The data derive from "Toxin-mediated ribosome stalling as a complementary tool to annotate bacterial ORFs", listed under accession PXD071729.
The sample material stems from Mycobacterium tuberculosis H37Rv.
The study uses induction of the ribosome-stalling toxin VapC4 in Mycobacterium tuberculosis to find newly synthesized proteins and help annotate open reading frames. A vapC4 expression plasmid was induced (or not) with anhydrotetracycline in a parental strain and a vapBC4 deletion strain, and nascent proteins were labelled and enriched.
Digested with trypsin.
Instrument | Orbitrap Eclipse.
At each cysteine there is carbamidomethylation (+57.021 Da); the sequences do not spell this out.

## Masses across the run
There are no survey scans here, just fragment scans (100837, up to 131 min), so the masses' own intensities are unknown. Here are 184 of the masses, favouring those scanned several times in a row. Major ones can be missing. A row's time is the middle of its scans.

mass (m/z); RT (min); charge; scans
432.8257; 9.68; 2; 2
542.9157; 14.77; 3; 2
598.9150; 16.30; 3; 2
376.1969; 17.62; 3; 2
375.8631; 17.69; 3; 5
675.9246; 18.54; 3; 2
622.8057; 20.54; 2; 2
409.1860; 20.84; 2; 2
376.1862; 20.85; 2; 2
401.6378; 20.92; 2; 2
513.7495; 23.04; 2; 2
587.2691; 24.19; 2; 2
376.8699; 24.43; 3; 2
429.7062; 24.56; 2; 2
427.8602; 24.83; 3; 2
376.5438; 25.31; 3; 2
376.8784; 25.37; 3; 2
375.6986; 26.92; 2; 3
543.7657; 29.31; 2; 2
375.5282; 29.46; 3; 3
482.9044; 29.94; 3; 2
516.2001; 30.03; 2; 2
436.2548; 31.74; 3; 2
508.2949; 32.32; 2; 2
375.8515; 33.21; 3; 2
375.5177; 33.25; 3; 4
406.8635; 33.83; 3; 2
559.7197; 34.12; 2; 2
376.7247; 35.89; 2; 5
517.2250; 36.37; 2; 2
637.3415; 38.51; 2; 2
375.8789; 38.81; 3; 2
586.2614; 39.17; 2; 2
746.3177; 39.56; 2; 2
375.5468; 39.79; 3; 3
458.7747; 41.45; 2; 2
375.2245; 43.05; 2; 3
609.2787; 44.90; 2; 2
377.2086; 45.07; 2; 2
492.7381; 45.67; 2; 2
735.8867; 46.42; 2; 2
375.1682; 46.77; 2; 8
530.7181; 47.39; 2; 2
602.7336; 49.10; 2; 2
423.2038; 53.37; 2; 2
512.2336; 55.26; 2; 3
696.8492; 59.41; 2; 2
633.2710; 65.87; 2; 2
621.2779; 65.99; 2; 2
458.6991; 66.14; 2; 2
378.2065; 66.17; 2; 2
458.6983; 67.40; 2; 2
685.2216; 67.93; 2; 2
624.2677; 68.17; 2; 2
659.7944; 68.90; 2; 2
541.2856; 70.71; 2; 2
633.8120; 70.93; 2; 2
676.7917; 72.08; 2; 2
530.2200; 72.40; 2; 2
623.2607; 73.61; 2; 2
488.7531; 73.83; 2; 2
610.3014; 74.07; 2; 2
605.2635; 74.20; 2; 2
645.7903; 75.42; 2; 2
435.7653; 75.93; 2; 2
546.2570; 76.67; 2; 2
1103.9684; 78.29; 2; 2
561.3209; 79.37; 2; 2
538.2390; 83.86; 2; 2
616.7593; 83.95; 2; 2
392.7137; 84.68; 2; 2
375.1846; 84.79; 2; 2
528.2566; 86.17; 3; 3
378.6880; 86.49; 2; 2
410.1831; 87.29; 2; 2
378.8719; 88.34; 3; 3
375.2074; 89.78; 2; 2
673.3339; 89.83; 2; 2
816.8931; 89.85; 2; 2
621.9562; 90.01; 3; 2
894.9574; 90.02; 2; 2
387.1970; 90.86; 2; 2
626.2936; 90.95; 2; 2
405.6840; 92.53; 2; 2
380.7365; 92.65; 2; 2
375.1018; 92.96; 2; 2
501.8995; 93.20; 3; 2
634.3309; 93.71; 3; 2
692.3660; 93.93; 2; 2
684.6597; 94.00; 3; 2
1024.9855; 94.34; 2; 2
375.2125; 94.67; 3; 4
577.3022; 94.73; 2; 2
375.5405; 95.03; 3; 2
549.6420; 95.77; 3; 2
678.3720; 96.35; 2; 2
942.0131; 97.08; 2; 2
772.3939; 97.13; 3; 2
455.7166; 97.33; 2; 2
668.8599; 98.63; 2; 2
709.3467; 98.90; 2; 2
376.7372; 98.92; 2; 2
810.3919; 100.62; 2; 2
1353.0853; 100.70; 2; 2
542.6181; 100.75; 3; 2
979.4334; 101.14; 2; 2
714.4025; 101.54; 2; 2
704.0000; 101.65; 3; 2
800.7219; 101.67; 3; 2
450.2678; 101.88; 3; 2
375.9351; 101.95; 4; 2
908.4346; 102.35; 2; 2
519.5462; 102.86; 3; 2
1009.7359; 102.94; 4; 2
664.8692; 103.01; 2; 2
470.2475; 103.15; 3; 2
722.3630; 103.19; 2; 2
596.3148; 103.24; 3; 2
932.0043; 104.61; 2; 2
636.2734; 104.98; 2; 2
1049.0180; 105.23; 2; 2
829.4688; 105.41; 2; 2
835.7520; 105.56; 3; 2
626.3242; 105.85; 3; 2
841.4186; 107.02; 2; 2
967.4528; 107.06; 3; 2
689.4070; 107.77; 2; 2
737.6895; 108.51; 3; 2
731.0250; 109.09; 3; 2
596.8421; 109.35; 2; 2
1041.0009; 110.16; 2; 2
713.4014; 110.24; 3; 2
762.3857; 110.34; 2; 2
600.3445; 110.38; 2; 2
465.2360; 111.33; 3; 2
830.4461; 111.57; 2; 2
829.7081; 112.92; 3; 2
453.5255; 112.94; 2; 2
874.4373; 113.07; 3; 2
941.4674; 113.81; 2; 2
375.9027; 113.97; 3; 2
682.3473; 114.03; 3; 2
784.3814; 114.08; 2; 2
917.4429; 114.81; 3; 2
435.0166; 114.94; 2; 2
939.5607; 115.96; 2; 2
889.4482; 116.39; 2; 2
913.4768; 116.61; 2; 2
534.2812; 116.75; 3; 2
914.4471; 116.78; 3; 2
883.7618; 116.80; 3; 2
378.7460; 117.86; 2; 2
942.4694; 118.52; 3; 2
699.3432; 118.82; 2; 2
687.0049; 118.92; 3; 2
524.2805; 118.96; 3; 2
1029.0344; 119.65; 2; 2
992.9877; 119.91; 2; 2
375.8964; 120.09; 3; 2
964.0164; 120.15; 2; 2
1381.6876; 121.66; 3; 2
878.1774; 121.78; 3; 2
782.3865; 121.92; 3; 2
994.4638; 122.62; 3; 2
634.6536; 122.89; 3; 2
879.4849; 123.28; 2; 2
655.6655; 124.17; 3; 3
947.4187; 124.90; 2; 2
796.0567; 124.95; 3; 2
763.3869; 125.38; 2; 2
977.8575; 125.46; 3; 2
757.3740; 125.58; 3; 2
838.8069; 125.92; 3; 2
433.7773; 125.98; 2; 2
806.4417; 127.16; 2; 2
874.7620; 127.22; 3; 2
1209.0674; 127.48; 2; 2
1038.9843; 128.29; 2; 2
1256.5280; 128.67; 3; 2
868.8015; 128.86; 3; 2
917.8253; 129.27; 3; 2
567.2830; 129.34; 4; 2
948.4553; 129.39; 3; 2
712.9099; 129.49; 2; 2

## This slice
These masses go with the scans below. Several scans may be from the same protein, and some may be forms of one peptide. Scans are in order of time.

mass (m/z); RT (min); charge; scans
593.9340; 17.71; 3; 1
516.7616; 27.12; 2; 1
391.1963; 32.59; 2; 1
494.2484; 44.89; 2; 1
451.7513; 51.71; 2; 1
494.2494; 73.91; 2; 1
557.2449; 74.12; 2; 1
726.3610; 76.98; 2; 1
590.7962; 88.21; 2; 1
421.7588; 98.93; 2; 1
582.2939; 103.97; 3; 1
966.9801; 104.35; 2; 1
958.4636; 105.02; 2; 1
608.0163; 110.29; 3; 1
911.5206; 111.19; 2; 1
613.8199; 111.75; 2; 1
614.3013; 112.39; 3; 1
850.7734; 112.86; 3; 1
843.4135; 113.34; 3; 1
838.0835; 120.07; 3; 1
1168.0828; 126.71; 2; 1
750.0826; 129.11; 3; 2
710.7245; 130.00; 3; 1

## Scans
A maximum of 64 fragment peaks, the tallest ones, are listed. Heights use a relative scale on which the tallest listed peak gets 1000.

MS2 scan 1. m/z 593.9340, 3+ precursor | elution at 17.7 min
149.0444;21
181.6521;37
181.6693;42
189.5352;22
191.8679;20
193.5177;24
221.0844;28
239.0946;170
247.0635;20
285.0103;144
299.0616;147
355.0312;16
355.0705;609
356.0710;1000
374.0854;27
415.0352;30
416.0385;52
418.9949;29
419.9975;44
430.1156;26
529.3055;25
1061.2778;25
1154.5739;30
Fragment assignments: no assignments
Sequence: no reliable match

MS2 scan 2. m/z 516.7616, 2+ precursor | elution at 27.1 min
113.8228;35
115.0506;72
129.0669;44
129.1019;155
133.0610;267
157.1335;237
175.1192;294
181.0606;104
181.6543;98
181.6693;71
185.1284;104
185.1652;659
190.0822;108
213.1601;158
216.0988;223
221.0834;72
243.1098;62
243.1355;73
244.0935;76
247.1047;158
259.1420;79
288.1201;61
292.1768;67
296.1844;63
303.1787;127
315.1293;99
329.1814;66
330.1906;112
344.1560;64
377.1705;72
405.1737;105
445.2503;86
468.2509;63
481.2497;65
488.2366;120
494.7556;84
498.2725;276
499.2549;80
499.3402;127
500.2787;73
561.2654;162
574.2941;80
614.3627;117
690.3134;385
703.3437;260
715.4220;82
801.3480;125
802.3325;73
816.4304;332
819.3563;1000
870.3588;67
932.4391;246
Fragment assignments:
175.1192,y1
445.2503,y4
574.2941,y5
703.3437,y6
816.4304,y7
216.0988,b2
329.1814,b3
Sequence: SQLEEQAAR via the M+1 peak
Estimated probability: 0.80

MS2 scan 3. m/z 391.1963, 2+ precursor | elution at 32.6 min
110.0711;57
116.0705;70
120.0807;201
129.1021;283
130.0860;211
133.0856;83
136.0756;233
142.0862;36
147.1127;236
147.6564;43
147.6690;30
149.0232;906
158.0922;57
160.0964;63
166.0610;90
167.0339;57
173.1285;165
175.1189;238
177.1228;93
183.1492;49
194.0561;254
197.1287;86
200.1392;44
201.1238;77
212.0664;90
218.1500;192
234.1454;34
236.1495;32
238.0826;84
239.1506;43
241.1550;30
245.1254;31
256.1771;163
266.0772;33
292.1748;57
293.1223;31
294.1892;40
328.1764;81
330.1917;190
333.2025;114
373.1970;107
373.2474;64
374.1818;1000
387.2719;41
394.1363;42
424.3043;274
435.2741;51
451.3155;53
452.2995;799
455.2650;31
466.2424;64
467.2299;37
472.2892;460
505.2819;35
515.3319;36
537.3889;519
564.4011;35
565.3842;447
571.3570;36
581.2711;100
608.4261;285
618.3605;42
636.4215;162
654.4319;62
Fragment assignments:
175.1189,y1
466.2424,y4
581.2711,y5
201.1238,b2
158.0922,y1-NH3
173.1285,a2
136.0756,imm Y
Sequence: SLDAYGR
Estimated probability: 0.90
Source protein: Formamidopyrimidine-DNA glycosylase 1 (fpg1, P9WNC3)

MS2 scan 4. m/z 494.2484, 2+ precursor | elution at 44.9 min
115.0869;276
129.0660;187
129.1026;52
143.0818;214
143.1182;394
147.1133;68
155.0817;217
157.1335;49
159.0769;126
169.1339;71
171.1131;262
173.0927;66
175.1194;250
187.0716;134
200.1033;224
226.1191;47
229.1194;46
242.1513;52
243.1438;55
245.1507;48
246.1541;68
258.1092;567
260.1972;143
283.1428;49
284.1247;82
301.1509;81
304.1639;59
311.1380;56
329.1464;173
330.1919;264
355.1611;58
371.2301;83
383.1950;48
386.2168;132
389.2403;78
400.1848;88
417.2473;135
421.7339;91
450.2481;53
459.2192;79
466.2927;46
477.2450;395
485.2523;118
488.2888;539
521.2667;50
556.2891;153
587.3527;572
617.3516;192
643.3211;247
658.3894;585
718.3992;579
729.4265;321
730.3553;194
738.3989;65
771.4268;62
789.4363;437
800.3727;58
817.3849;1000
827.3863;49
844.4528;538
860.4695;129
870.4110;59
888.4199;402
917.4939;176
Fragment assignments:
175.1194,y1
485.2523,y3
556.2891,y4
643.3211,y5
730.3553,y6
817.3849,y7
888.4199,y8
171.1131,b2
870.4110,y8-H2O
143.1182,a2
Sequence: VASSSAYFR
Estimated probability: 0.99
Source protein: Probable enoyl-CoA hydratase EchA12 (echA12, P9WNN7)
Likely also present: AADAAVALER/2 at m/z 493.77, with b2 143.0818, b3 258.1092, y2 304.1639, b4 329.1464, b5 400.1848, y3 417.2473, y5 587.3527, y6 658.3894, y7 729.4265, y8 844.4528

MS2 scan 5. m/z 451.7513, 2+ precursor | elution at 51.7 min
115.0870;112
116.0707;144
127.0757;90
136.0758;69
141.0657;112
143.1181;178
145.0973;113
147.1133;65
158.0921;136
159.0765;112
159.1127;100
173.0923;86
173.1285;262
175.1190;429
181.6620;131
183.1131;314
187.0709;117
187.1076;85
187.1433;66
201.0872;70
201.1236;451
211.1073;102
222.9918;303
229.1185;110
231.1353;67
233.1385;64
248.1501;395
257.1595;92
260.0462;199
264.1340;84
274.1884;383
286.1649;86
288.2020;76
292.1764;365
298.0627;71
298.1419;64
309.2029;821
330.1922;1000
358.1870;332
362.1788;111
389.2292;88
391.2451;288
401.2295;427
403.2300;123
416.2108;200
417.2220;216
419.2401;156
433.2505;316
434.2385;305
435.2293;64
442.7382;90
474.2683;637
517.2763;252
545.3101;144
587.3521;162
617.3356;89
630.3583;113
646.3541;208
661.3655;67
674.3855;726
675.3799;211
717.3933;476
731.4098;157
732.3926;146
Fragment assignments:
175.1190,y1
274.1884,y2
403.2300,y3
474.2683,y4
587.3521,y5
674.3855,y6
229.1185,b2
158.0921,y1-NH3
257.1595,y2-NH3
211.1073,b2-H2O
298.1419,b3-H2O
201.1236,a2
Sequence: EVSIAEVR
Estimated probability: 0.99
Source protein: Homoserine dehydrogenase (hom, P9WPX1)

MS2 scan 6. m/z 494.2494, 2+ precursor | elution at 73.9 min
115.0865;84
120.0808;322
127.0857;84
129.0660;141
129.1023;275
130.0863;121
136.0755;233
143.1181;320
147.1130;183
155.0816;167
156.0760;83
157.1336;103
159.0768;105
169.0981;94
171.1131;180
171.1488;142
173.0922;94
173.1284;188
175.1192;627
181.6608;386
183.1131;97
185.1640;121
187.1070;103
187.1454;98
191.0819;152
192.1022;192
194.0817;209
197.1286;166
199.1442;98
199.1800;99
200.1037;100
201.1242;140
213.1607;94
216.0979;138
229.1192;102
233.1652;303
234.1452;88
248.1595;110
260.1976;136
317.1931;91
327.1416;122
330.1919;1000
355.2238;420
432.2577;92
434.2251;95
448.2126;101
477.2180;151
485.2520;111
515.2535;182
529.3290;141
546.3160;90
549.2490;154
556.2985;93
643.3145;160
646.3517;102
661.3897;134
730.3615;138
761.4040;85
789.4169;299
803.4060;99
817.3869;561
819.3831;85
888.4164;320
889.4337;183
The same precursor as scan 4, but 29 min later. The peaks in common include that scan's b2, y1, y3, y4, y5, y6, y7 and y8.
Fragment assignments:
175.1192,y1
485.2520,y3
556.2985,y4
643.3145,y5
730.3615,y6
817.3869,y7
888.4164,y8
171.1131,b2
143.1181,a2
120.0808,imm F
136.0755,imm Y
Sequence: VASSSAYFR
Estimated probability: 0.99
Source protein: Probable enoyl-CoA hydratase EchA12 (echA12, P9WNN7)

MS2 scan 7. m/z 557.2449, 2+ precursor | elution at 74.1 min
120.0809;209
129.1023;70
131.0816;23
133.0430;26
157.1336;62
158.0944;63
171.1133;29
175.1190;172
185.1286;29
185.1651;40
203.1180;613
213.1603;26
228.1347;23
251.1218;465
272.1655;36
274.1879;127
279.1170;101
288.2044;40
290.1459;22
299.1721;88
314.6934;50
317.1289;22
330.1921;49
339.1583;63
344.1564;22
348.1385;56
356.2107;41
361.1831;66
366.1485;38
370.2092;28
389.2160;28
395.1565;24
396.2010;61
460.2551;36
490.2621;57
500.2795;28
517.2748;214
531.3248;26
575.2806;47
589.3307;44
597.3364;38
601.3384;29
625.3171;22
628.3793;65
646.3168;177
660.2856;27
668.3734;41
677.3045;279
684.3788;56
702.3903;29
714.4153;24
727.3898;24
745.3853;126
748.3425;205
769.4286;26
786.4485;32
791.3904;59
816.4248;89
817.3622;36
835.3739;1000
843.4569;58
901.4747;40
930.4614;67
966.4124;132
Fragment assignments:
175.1190,y1
290.1459,y2
361.1831,y3
460.2551,y4
517.2748,y5
677.3045,y6
339.1583,y6++
748.3425,y7
835.3739,y8
966.4124,y9
279.1170,b2
366.1485,b3
158.0944,y1-NH3
344.1564,y3-NH3
817.3622,y8-H2O
348.1385,b3-H2O
251.1218,a2
171.1133,internal-VA
228.1347,internal-GVA
317.1289,internal-CGV
120.0809,imm F
133.0430,imm C(cam)
Sequence: FMSACGVADR
Estimated probability: 0.99
Source protein: Phospho-2-dehydro-3-deoxyheptonate aldolase AroG (aroG, O53512)
Likely also present: ALNAVAADDVR/2 at m/z 557.80, with b2 185.1286, y2 274.1879, b3 299.1721, b4 370.2092, y3 389.2160, y5 575.2806, y6 646.3168, y7 745.3853, y8 816.4248, y9 930.4614

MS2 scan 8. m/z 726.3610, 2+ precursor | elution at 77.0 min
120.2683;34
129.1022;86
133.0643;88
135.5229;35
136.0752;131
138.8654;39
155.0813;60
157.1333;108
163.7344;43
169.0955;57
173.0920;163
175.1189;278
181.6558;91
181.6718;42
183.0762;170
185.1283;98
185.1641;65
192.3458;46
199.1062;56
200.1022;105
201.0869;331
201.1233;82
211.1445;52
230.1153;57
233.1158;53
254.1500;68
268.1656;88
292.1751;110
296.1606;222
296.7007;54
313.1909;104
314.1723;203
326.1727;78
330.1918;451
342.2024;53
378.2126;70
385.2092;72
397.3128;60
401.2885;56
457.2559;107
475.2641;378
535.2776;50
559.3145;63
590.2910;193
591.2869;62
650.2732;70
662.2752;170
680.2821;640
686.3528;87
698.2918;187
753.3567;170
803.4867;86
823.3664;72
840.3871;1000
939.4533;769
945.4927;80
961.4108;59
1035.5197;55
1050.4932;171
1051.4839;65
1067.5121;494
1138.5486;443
Fragment assignments:
175.1189,y1
475.2641,y4
590.2910,y5
753.3567,y6
840.3871,y7
939.4533,y8
1067.5121,y9
1138.5486,y10
201.0869,b2
314.1723,b3
385.2092,b4
457.2559,y4-H2O
823.3664,y7-NH3
1050.4932,y9-NH3
183.0762,b2-H2O
296.1606,b3-H2O
173.0920,a2
157.1333,internal-AL-CO
185.1283,internal-AL
200.1022,internal-AQ
136.0752,imm Y
Sequence: EALAQVSYDNSVR
Estimated probability: 0.99
Source protein: Probable enoyl-CoA hydratase EchA12 (echA12, P9WNN7)

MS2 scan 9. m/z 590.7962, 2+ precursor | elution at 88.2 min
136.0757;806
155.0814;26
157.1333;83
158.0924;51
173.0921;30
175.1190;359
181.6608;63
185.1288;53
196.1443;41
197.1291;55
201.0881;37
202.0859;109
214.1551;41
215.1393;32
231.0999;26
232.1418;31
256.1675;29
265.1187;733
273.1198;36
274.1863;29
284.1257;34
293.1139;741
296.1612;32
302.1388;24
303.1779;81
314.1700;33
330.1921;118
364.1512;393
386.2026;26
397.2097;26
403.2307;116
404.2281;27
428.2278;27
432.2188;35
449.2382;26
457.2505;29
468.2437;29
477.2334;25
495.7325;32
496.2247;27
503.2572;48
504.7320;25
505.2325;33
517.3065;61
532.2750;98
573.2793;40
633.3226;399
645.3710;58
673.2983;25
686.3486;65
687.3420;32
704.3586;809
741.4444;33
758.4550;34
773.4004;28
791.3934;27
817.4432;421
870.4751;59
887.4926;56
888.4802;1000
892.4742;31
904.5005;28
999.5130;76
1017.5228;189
Fragment assignments:
175.1190,y1
403.2307,y3
532.2750,y4
633.3226,y5
704.3586,y6
817.4432,y7
888.4802,y8
1017.5228,y9
293.1139,b2
364.1512,b3
477.2334,b4
158.0924,y1-NH3
273.1198,y2-NH3
386.2026,y3-NH3
686.3486,y6-H2O
870.4751,y8-H2O
999.5130,y9-H2O
265.1187,a2
449.2382,a4
155.0814,internal-AT-H2O
157.1333,internal-AL-CO
173.0921,internal-AT
185.1288,internal-AL
201.0881,internal-EA
231.0999,internal-TE
256.1675,internal-ALA
296.1612,internal-EAL-H2O
314.1700,internal-EAL
136.0757,imm Y
Sequence: YEALATEIDR
Estimated probability: 0.99
Source protein: Phospho-2-dehydro-3-deoxyheptonate aldolase AroG (aroG, O53512)
Likely also present: YEELQITAGR/2 at m/z 590.31, with y2 232.1418, y3 303.1779, y4 404.2281, y5 517.3065, y6 645.3710, y7 758.4550, y8 887.4926

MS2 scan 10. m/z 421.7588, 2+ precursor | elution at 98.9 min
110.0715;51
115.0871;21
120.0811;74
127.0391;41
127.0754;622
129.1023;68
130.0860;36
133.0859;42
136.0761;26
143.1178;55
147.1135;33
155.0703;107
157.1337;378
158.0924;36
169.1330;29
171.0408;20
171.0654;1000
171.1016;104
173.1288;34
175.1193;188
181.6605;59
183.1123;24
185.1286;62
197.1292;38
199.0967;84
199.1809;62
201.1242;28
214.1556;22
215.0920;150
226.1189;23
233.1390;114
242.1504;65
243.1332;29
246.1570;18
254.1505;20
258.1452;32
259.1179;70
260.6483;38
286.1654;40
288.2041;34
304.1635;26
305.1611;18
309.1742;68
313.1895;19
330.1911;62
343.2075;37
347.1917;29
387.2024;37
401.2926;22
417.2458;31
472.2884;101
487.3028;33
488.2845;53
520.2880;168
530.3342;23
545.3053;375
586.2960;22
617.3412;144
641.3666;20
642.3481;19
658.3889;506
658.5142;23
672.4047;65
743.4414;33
Fragment assignments:
175.1193,y1
304.1635,y2
417.2458,y3
488.2845,y4
545.3053,y5
658.3889,y6
185.1286,b2
158.0924,y1-NH3
641.3666,y6-NH3
157.1337,a2
242.1504,internal-LGA
Sequence: AILGALER
Estimated probability: 0.95
Source protein: Homoserine dehydrogenase (hom, P9WPX1)

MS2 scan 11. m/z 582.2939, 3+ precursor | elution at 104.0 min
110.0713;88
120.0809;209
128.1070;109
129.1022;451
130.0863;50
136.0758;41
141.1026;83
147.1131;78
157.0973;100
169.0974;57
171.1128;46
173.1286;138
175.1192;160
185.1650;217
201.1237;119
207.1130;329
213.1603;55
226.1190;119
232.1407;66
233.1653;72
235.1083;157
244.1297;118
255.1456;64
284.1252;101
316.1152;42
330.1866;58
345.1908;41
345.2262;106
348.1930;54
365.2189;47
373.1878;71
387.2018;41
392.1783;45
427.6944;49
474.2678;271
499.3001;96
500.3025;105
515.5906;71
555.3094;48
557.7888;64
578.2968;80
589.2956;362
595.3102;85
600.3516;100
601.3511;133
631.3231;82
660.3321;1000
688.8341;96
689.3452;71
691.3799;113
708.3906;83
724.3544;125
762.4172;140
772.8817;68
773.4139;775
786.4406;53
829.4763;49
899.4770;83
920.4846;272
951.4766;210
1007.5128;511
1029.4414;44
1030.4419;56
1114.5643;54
Fragment assignments:
147.1131,y1
578.2968,y5
691.3799,y6
762.4172,y7
899.4770,y8
1114.5643,y11
557.7888,y11++
631.3231,y12++
688.8341,y13++
724.3544,y14++
772.8817,y15++
515.5906,y15+++
201.1237,b2
129.1022,y1-H2O
130.0863,y1-NH3
173.1286,a2
110.0713,imm H
120.0809,imm F
Sequence: VTPADFGSAHALGCTIK
Estimated probability: 0.99
Source protein: Homoserine dehydrogenase (hom, P9WPX1)
Likely also present: GVSFLADEIGR/2 at m/z 582.31, with b2 157.0973, y1 175.1192, y2 232.1407, b3 244.1297, y3 345.2262, y4 474.2678, y5 589.2956, y6 660.3321, y7 773.4139, y8 920.4846, y9 1007.5128

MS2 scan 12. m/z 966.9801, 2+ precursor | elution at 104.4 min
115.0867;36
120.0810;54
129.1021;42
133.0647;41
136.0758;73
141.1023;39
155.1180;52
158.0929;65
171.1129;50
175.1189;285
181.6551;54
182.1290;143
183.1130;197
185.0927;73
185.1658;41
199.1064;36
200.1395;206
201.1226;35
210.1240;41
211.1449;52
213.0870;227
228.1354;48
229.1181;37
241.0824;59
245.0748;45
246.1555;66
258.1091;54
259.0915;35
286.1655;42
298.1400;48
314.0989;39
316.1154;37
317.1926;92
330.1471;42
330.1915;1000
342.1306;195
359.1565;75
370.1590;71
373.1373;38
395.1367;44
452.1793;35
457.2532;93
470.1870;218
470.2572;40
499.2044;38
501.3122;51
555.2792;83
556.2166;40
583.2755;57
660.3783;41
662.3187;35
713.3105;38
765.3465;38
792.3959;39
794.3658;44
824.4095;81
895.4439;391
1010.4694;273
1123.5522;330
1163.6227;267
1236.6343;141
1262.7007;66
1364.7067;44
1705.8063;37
Fragment assignments:
175.1189,y1
246.1555,y2
317.1926,y3
501.3122,y5
824.4095,y7
895.4439,y8
1010.4694,y9
1123.5522,y10
1236.6343,y11
1364.7067,y12
1705.8063,y15
228.1354,b2
158.0929,y1-NH3
210.1240,b2-H2O
792.3959,b7-H2O
200.1395,a2
342.1306,internal-PDE
373.1373,internal-DEQ
395.1367,internal-ACY
470.1870,internal-PDEQ
470.2572,internal-QLLD
136.0758,imm Y
Sequence: QVPDEQLLDACYAIAAR
Estimated probability: 0.99
Source protein: Probable enoyl-CoA hydratase EchA12 (echA12, P9WNN7)

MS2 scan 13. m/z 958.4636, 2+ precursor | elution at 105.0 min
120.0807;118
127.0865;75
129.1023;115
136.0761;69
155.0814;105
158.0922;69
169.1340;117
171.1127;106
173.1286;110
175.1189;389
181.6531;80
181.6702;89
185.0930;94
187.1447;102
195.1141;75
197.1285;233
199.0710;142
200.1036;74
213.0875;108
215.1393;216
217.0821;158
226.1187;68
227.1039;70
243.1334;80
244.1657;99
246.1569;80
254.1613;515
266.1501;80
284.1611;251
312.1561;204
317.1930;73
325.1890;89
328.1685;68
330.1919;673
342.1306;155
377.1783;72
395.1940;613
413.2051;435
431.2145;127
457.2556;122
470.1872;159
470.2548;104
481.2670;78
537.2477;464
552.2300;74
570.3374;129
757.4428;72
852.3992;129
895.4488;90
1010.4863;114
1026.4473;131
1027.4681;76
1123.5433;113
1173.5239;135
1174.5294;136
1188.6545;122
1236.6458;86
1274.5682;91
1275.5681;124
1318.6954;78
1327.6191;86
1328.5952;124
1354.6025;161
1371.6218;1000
Against scan 12, the neutral mass is about 17.03 Da lighter. The peaks in common include scan 12's y1, y2, y3, y8, y9, y10 and y11.
Fragment assignments:
175.1189,y1
246.1569,y2
317.1930,y3
895.4488,y8
1010.4863,y9
1123.5433,y10
1236.6458,y11
552.2300,b5
158.0922,y1-NH3
136.0761,imm Y
Sequence: [-17.0265]-QVPDEQLLDACYAIAAR
Estimated probability: 0.90
Source protein: Probable enoyl-CoA hydratase EchA12 (echA12, P9WNN7)
Likely also present: ESLTIPTFSSSLDCTTR/2 at m/z 957.96, with b2 217.0821, b4 431.2145, y4 537.2477, y9 1026.4473, y10 1173.5239, y11 1274.5682, y12 1371.6218

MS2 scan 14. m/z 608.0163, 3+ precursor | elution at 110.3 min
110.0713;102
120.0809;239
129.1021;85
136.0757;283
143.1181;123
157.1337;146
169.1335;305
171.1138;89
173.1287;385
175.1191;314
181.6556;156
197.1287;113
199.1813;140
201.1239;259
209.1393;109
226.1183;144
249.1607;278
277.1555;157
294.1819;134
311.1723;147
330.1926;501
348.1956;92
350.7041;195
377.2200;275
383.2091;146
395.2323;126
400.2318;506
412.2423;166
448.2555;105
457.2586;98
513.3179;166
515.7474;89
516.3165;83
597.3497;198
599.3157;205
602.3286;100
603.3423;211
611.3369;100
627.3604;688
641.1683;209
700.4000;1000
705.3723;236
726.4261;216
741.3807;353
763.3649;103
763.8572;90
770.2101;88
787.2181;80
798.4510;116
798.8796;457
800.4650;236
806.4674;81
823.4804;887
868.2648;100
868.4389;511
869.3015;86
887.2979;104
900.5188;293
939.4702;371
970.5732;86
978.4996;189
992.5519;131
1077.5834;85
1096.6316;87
Fragment assignments:
175.1191,y1
516.3165,y4
603.3423,y5
700.4000,y6
350.7041,y6++
900.5188,y8
1096.6316,y10
597.3497,y11++
201.1239,b2
611.3369,b6-H2O
173.1287,a2
294.1819,internal-VPP
395.2323,internal-PPVT
Sequence: TVLESVPPVTVPSEIVR
Estimated probability: 0.99
Source protein: Phospho-2-dehydro-3-deoxyheptonate aldolase AroG (aroG, O53512)

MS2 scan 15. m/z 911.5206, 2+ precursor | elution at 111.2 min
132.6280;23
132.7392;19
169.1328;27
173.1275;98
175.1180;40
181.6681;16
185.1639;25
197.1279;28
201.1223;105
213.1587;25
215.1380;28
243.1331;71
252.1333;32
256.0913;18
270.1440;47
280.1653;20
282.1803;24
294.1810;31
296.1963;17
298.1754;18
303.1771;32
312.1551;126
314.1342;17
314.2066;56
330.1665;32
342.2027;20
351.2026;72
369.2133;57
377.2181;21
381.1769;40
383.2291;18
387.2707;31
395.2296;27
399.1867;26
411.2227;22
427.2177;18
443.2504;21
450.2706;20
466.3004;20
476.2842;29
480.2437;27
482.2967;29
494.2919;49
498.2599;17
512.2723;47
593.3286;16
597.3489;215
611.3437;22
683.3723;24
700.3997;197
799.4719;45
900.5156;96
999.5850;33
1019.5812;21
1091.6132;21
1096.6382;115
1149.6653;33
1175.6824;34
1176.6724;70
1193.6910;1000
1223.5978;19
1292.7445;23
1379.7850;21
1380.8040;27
Same neutral mass as scan 14, at another charge. Shared peaks include that scan's b2, y1, y6, y8, y10 and y11++.
Fragment assignments:
175.1180,y1
387.2707,y3
700.3997,y6
799.4719,y7
900.5156,y8
999.5850,y9
1096.6382,y10
1193.6910,y11
597.3489,y11++
1292.7445,y12
1379.7850,y13
201.1223,b2
314.2066,b3
443.2504,b4
683.3723,y6-NH3
1175.6824,y11-H2O
1176.6724,y11-NH3
296.1963,b3-H2O
512.2723,b5-H2O
611.3437,b6-H2O
173.1275,a2
169.1328,internal-VP-CO
185.1639,internal-VL-CO
197.1279,internal-VP
213.1587,internal-VL
215.1380,internal-LE-CO
243.1331,internal-LE
280.1653,internal-PVT-H2O
294.1810,internal-VPP
298.1754,internal-PVT
312.1551,internal-LES-H2O
314.1342,internal-PSE
330.1665,internal-LES
342.2027,internal-VLE
395.2296,internal-PPVT
427.2177,internal-PSEI
Sequence: TVLESVPPVTVPSEIVR
Estimated probability: 0.99
Source protein: Phospho-2-dehydro-3-deoxyheptonate aldolase AroG (aroG, O53512)

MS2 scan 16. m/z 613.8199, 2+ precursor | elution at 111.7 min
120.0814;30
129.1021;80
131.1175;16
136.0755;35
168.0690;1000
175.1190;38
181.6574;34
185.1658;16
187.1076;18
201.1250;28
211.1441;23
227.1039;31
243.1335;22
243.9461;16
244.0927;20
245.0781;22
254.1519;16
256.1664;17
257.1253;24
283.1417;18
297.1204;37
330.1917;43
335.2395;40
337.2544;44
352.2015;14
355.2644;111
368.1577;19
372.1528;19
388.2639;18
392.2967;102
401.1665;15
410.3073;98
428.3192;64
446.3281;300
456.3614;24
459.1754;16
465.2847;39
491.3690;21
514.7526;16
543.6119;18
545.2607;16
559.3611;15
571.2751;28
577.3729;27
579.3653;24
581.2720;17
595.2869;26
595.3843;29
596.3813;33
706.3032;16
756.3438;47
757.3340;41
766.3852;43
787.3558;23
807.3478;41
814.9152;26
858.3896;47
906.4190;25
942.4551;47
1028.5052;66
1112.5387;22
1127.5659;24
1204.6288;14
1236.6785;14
Fragment assignments:
175.1190,y1
571.2751,y4
787.3558,y6
858.3896,y7
1028.5052,y9
514.7526,y9++
1127.5659,y10
256.1664,b3
Sequence: VVGIATDHCVR
Estimated probability: 0.90
Source protein: Nicotinamidase/pyrazinamidase (pncA, I6XD65)

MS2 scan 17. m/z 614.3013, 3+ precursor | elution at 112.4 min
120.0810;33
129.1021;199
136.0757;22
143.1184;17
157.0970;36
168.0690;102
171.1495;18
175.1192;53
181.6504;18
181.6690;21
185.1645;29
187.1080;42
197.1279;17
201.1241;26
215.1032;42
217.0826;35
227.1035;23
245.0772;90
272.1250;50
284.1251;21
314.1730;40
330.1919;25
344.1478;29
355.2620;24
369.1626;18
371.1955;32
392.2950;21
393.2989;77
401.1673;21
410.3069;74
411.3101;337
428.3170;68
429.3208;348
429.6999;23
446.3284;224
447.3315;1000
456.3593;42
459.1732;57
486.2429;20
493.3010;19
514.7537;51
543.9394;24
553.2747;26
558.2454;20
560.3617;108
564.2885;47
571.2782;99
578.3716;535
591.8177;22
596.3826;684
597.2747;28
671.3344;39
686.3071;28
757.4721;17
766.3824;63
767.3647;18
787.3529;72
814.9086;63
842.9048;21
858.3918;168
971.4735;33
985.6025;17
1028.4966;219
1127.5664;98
Compared with scan 16, the neutral mass is about 614.26 Da heavier. Recurring here: that scan's y1, y4, y6, y7, y9, y9++ and y10.
Fragment assignments:
175.1192,y1
571.2782,y4
686.3071,y5
787.3529,y6
858.3918,y7
429.6999,y7++
971.4735,y8
486.2429,y8++
1028.4966,y9
514.7537,y9++
1127.5664,y10
564.2885,y10++
671.3344,y12++
842.9048,y15++
157.0970,b2
272.1250,b3
401.1673,b4
129.1021,a2
314.1730,internal-VDV
344.1478,internal-VDE
371.1955,internal-DVVG
459.1732,internal-DEVD
Sequence: GVDEVDVVGIATDHCVR
Estimated probability: 0.99
Source protein: Nicotinamidase/pyrazinamidase (pncA, I6XD65)

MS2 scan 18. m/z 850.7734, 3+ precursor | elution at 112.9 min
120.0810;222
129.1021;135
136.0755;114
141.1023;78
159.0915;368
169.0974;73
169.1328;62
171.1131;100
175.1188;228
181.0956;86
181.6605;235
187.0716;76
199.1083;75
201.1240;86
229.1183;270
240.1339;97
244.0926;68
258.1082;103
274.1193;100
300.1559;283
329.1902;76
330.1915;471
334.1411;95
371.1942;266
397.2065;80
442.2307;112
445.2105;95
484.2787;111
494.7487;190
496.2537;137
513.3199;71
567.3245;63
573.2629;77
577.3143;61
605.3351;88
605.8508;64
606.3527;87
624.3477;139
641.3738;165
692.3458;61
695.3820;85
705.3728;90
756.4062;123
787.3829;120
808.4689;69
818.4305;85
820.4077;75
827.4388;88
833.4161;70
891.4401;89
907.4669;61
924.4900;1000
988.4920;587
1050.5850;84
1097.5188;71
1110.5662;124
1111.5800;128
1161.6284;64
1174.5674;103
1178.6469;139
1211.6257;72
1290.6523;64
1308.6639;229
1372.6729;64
Fragment assignments:
175.1188,y1
577.3143,y5
705.3728,y6
820.4077,y7
891.4401,y8
988.4920,y9
494.7487,y9++
1174.5674,y10
1372.6729,y12
229.1183,b2
300.1559,b3
371.1942,b4
484.2787,b5
1050.5850,b11
1178.6469,b12
641.3738,y6-CH4SO
756.4062,y7-CH4SO
827.4388,y8-CH4SO
924.4900,y9-CH4SO
1110.5662,y10-CH4SO
1211.6257,y11-CH4SO
1308.6639,y12-CH4SO
1161.6284,b12-NH3
201.1240,a2
240.1339,internal-PAA
258.1082,internal-DAA
496.2537,internal-PAAQQ
159.0915,imm W
Sequence: LDAALAKPAAQQPTWPADQALAM[+15.9949]R
Estimated probability: 0.99
Source protein: Phospho-2-dehydro-3-deoxyheptonate aldolase AroG (aroG, O53512)

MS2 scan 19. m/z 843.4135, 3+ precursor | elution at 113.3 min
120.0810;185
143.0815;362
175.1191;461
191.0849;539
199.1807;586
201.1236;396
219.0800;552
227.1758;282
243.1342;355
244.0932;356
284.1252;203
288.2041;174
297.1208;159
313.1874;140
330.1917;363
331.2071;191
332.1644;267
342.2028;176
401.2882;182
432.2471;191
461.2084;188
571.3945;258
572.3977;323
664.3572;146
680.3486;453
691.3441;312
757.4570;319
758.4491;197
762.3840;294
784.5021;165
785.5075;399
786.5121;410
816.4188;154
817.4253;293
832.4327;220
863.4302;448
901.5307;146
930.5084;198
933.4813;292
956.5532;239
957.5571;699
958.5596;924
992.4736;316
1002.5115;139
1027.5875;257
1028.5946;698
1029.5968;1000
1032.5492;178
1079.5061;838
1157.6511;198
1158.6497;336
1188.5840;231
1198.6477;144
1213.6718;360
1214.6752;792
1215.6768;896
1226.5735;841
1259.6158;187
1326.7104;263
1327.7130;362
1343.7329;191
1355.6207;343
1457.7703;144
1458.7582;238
Fragment assignments:
175.1191,y1
832.4327,y8
933.4813,y9
1032.5492,y10
120.0810,imm F
Sequence: LM[+15.9949]FYGQGAGGAPTASAVTGDLVMAAR
Estimated probability: 0.60
Source protein: Homoserine dehydrogenase (hom, P9WPX1), if the peptide is right
Likely also present: SMLEFSETAMQDAVK/2 at m/z 843.89, with b2 219.0800, b3 332.1644, y4 432.2471, b4 461.2084, y6 691.3441, y7 762.3840, y8 863.4302, y9 992.4736, y10 1079.5061, y11 1226.5735, y12 1355.6207

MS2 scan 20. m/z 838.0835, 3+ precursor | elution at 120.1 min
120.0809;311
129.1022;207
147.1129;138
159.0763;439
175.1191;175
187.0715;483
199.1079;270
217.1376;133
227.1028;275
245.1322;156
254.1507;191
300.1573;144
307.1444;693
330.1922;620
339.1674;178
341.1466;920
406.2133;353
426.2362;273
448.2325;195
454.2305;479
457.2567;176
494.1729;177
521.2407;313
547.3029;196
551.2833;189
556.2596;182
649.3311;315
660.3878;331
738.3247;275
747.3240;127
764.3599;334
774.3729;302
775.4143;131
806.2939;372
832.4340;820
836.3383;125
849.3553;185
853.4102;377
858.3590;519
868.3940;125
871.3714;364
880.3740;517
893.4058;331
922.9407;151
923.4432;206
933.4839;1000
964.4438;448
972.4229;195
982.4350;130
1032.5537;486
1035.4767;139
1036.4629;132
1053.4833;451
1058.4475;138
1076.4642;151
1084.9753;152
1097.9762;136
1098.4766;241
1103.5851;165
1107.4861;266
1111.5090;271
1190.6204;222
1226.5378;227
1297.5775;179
Fragment assignments:
175.1191,y1
448.2325,y4
547.3029,y5
660.3878,y6
775.4143,y7
832.4340,y8
933.4839,y9
1032.5537,y10
1103.5851,y11
1190.6204,y12
245.1322,b2
1053.4833,b11
964.4438,b10-H2O
1035.4767,b11-H2O
1036.4629,b11-NH3
217.1376,a2
120.0809,imm F
Sequence: LMFYGQGAGGAPTASAVTGDLVMAAR
Estimated probability: 0.99
Source protein: Homoserine dehydrogenase (hom, P9WPX1)

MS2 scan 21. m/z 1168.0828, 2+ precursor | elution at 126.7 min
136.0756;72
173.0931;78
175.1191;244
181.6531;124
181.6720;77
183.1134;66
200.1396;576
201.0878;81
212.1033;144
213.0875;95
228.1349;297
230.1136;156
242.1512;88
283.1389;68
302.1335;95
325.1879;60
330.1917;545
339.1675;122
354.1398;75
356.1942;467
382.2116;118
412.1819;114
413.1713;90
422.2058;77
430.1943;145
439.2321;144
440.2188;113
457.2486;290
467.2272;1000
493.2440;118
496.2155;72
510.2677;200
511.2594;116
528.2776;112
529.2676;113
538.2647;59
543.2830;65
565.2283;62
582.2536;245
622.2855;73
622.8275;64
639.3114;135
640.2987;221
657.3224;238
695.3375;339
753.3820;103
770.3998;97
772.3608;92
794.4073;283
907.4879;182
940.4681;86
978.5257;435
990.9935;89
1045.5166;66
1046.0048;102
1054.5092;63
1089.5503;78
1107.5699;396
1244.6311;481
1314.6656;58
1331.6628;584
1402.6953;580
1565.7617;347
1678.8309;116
Fragment assignments:
175.1191,y1
467.2272,y3
582.2536,y4
695.3375,y5
794.4073,y6
907.4879,y7
978.5257,y8
1107.5699,y9
1244.6311,y10
1331.6628,y11
1402.6953,y12
1565.7617,y13
1678.8309,y14
1054.5092,y18++
228.1349,b2
356.1942,b3
528.2776,b5
657.3224,b6
770.3998,b7
565.2283,y4-NH3
1089.5503,y9-H2O
1045.5166,y18-H2O++
1046.0048,y18-NH3++
339.1675,b3-NH3
439.2321,b4-H2O
440.2188,b4-NH3
510.2677,b5-H2O
639.3114,b6-H2O
640.2987,b6-NH3
753.3820,b7-NH3
200.1396,a2
173.0931,internal-TA
201.0878,internal-AE
212.1033,internal-QT-H2O
230.1136,internal-QT
242.1512,internal-LQ
302.1335,internal-TAE
354.1398,internal-SHE
430.1943,internal-QTAE
136.0756,imm Y
Sequence: NLQTAEIYASHEALVLDYER
Estimated probability: 0.99
Source protein: Phospho-2-dehydro-3-deoxyheptonate aldolase AroG (aroG, O53512)

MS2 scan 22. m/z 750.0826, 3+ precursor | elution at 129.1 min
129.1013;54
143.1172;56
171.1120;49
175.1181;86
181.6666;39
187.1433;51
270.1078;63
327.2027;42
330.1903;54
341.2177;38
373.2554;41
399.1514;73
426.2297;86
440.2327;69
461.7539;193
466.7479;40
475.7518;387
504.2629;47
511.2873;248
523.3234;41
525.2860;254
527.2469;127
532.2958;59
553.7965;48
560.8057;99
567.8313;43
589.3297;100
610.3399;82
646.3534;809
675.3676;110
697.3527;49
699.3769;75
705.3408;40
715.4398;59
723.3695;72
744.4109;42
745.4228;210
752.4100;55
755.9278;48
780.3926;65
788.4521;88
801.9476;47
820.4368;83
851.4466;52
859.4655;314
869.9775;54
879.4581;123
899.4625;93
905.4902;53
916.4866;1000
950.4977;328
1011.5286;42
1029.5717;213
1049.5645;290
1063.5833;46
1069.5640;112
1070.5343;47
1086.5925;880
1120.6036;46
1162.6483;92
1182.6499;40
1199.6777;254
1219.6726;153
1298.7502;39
Fragment assignments:
175.1181,y1
373.2554,y3
589.3297,y5
646.3534,y6
745.4228,y7
859.4655,y8
916.4866,y9
1029.5717,y10
1086.5925,y11
1199.6777,y12
1298.7502,y13
270.1078,b3
399.1514,b4
527.2469,b5
723.3695,b7
780.3926,b8
879.4581,b9
440.2327,b9++
950.4977,b10
475.7518,b10++
1049.5645,b11
525.2860,b11++
1162.6483,b12
1219.6726,b13
610.3399,b13++
752.4100,b16++
801.9476,b17++
899.4625,y9-NH3
1069.5640,y11-NH3
1182.6499,y12-NH3
466.7479,b10-H2O++
744.4109,precursor-NH3+++
143.1172,internal-VA-CO
171.1120,internal-VA
327.2027,internal-VGVA
341.2177,internal-AVLG
523.3234,internal-PVGVAV
Sequence: PGDEKPVGVAVLGLGNVGSEVVR
Estimated probability: 0.99
Source protein: Homoserine dehydrogenase (hom, P9WPX1)

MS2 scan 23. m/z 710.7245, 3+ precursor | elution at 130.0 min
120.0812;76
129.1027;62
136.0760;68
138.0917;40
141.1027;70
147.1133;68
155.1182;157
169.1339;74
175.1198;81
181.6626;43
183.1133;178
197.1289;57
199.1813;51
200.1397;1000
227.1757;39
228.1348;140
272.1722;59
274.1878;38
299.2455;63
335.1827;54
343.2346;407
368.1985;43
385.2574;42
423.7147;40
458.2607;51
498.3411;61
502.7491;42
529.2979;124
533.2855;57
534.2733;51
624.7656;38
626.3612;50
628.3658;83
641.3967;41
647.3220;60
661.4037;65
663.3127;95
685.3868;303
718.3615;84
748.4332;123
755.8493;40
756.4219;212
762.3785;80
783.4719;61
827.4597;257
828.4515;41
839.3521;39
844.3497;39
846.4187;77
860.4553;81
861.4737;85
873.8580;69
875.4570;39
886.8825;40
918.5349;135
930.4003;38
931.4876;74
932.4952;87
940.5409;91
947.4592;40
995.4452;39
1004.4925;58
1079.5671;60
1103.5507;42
Fragment assignments:
175.1198,y1
272.1722,y2
385.2574,y3
498.3411,y4
661.4037,y5
748.4332,y6
918.5349,y8
136.0760,imm Y
Sequence: AAGINNGLTASELGLSYLLPR
Estimated probability: 0.90
Source protein: Probable enoyl-CoA hydratase EchA12 (echA12, P9WNN7)

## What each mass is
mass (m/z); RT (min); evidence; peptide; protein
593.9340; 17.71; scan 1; unlabelled; -
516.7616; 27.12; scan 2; SQLEEQAAR via the M+1 peak (uncertain); -
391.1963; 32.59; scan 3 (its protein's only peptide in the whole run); SLDAYGR; fpg1 (rests on one peptide)
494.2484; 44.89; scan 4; VASSSAYFR; echA12
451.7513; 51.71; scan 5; EVSIAEVR; hom
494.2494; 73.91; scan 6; VASSSAYFR; echA12
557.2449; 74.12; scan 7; FMSACGVADR; aroG
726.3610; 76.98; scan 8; EALAQVSYDNSVR; echA12
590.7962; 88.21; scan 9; YEALATEIDR; aroG
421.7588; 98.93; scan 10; AILGALER; hom
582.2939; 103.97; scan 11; VTPADFGSAHALGCTIK; hom
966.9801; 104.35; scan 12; QVPDEQLLDACYAIAAR; echA12
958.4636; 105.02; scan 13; [-17.0265]-QVPDEQLLDACYAIAAR; echA12
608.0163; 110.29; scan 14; TVLESVPPVTVPSEIVR; aroG
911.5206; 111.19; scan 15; TVLESVPPVTVPSEIVR; aroG
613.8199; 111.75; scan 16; VVGIATDHCVR; pncA
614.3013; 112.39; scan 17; GVDEVDVVGIATDHCVR; pncA
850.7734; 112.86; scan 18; LDAALAKPAAQQPTWPADQALAM[+15.9949]R; aroG
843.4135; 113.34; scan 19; LM[+15.9949]FYGQGAGGAPTASAVTGDLVMAAR (uncertain); hom, if the peptide is right
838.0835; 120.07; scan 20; LMFYGQGAGGAPTASAVTGDLVMAAR; hom
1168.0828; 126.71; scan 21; NLQTAEIYASHEALVLDYER; aroG
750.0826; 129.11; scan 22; PGDEKPVGVAVLGLGNVGSEVVR; hom
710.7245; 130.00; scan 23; AAGINNGLTASELGLSYLLPR; echA12

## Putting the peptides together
- Scans 4, 6, 8, 12, 13 and 23: 4 peptides of Probable enoyl-CoA hydratase EchA12 (echA12, P9WNN7). These scans cover residues 53-65, 144-173 and 204-220 of its 285 residues.
- Scans 5, 10, 11, 20 and 22: 5 peptides of Homoserine dehydrogenase (hom, P9WPX1). These scans cover residues 2-24, 91-98, 233-249, 301-326 and 379-386 of its 441 residues. Scan 19 may belong here too.
- Scans 7, 9, 14, 15, 18 and 21: 5 peptides of Phospho-2-dehydro-3-deoxyheptonate aldolase AroG (aroG, O53512). These scans cover residues 26-66, 214-223 and 227-256 of its 462 residues.
- Scans 16 and 17: 2 peptides of Nicotinamidase/pyrazinamidase (pncA, I6XD65). These scans cover residues 124-140 of its 186 residues.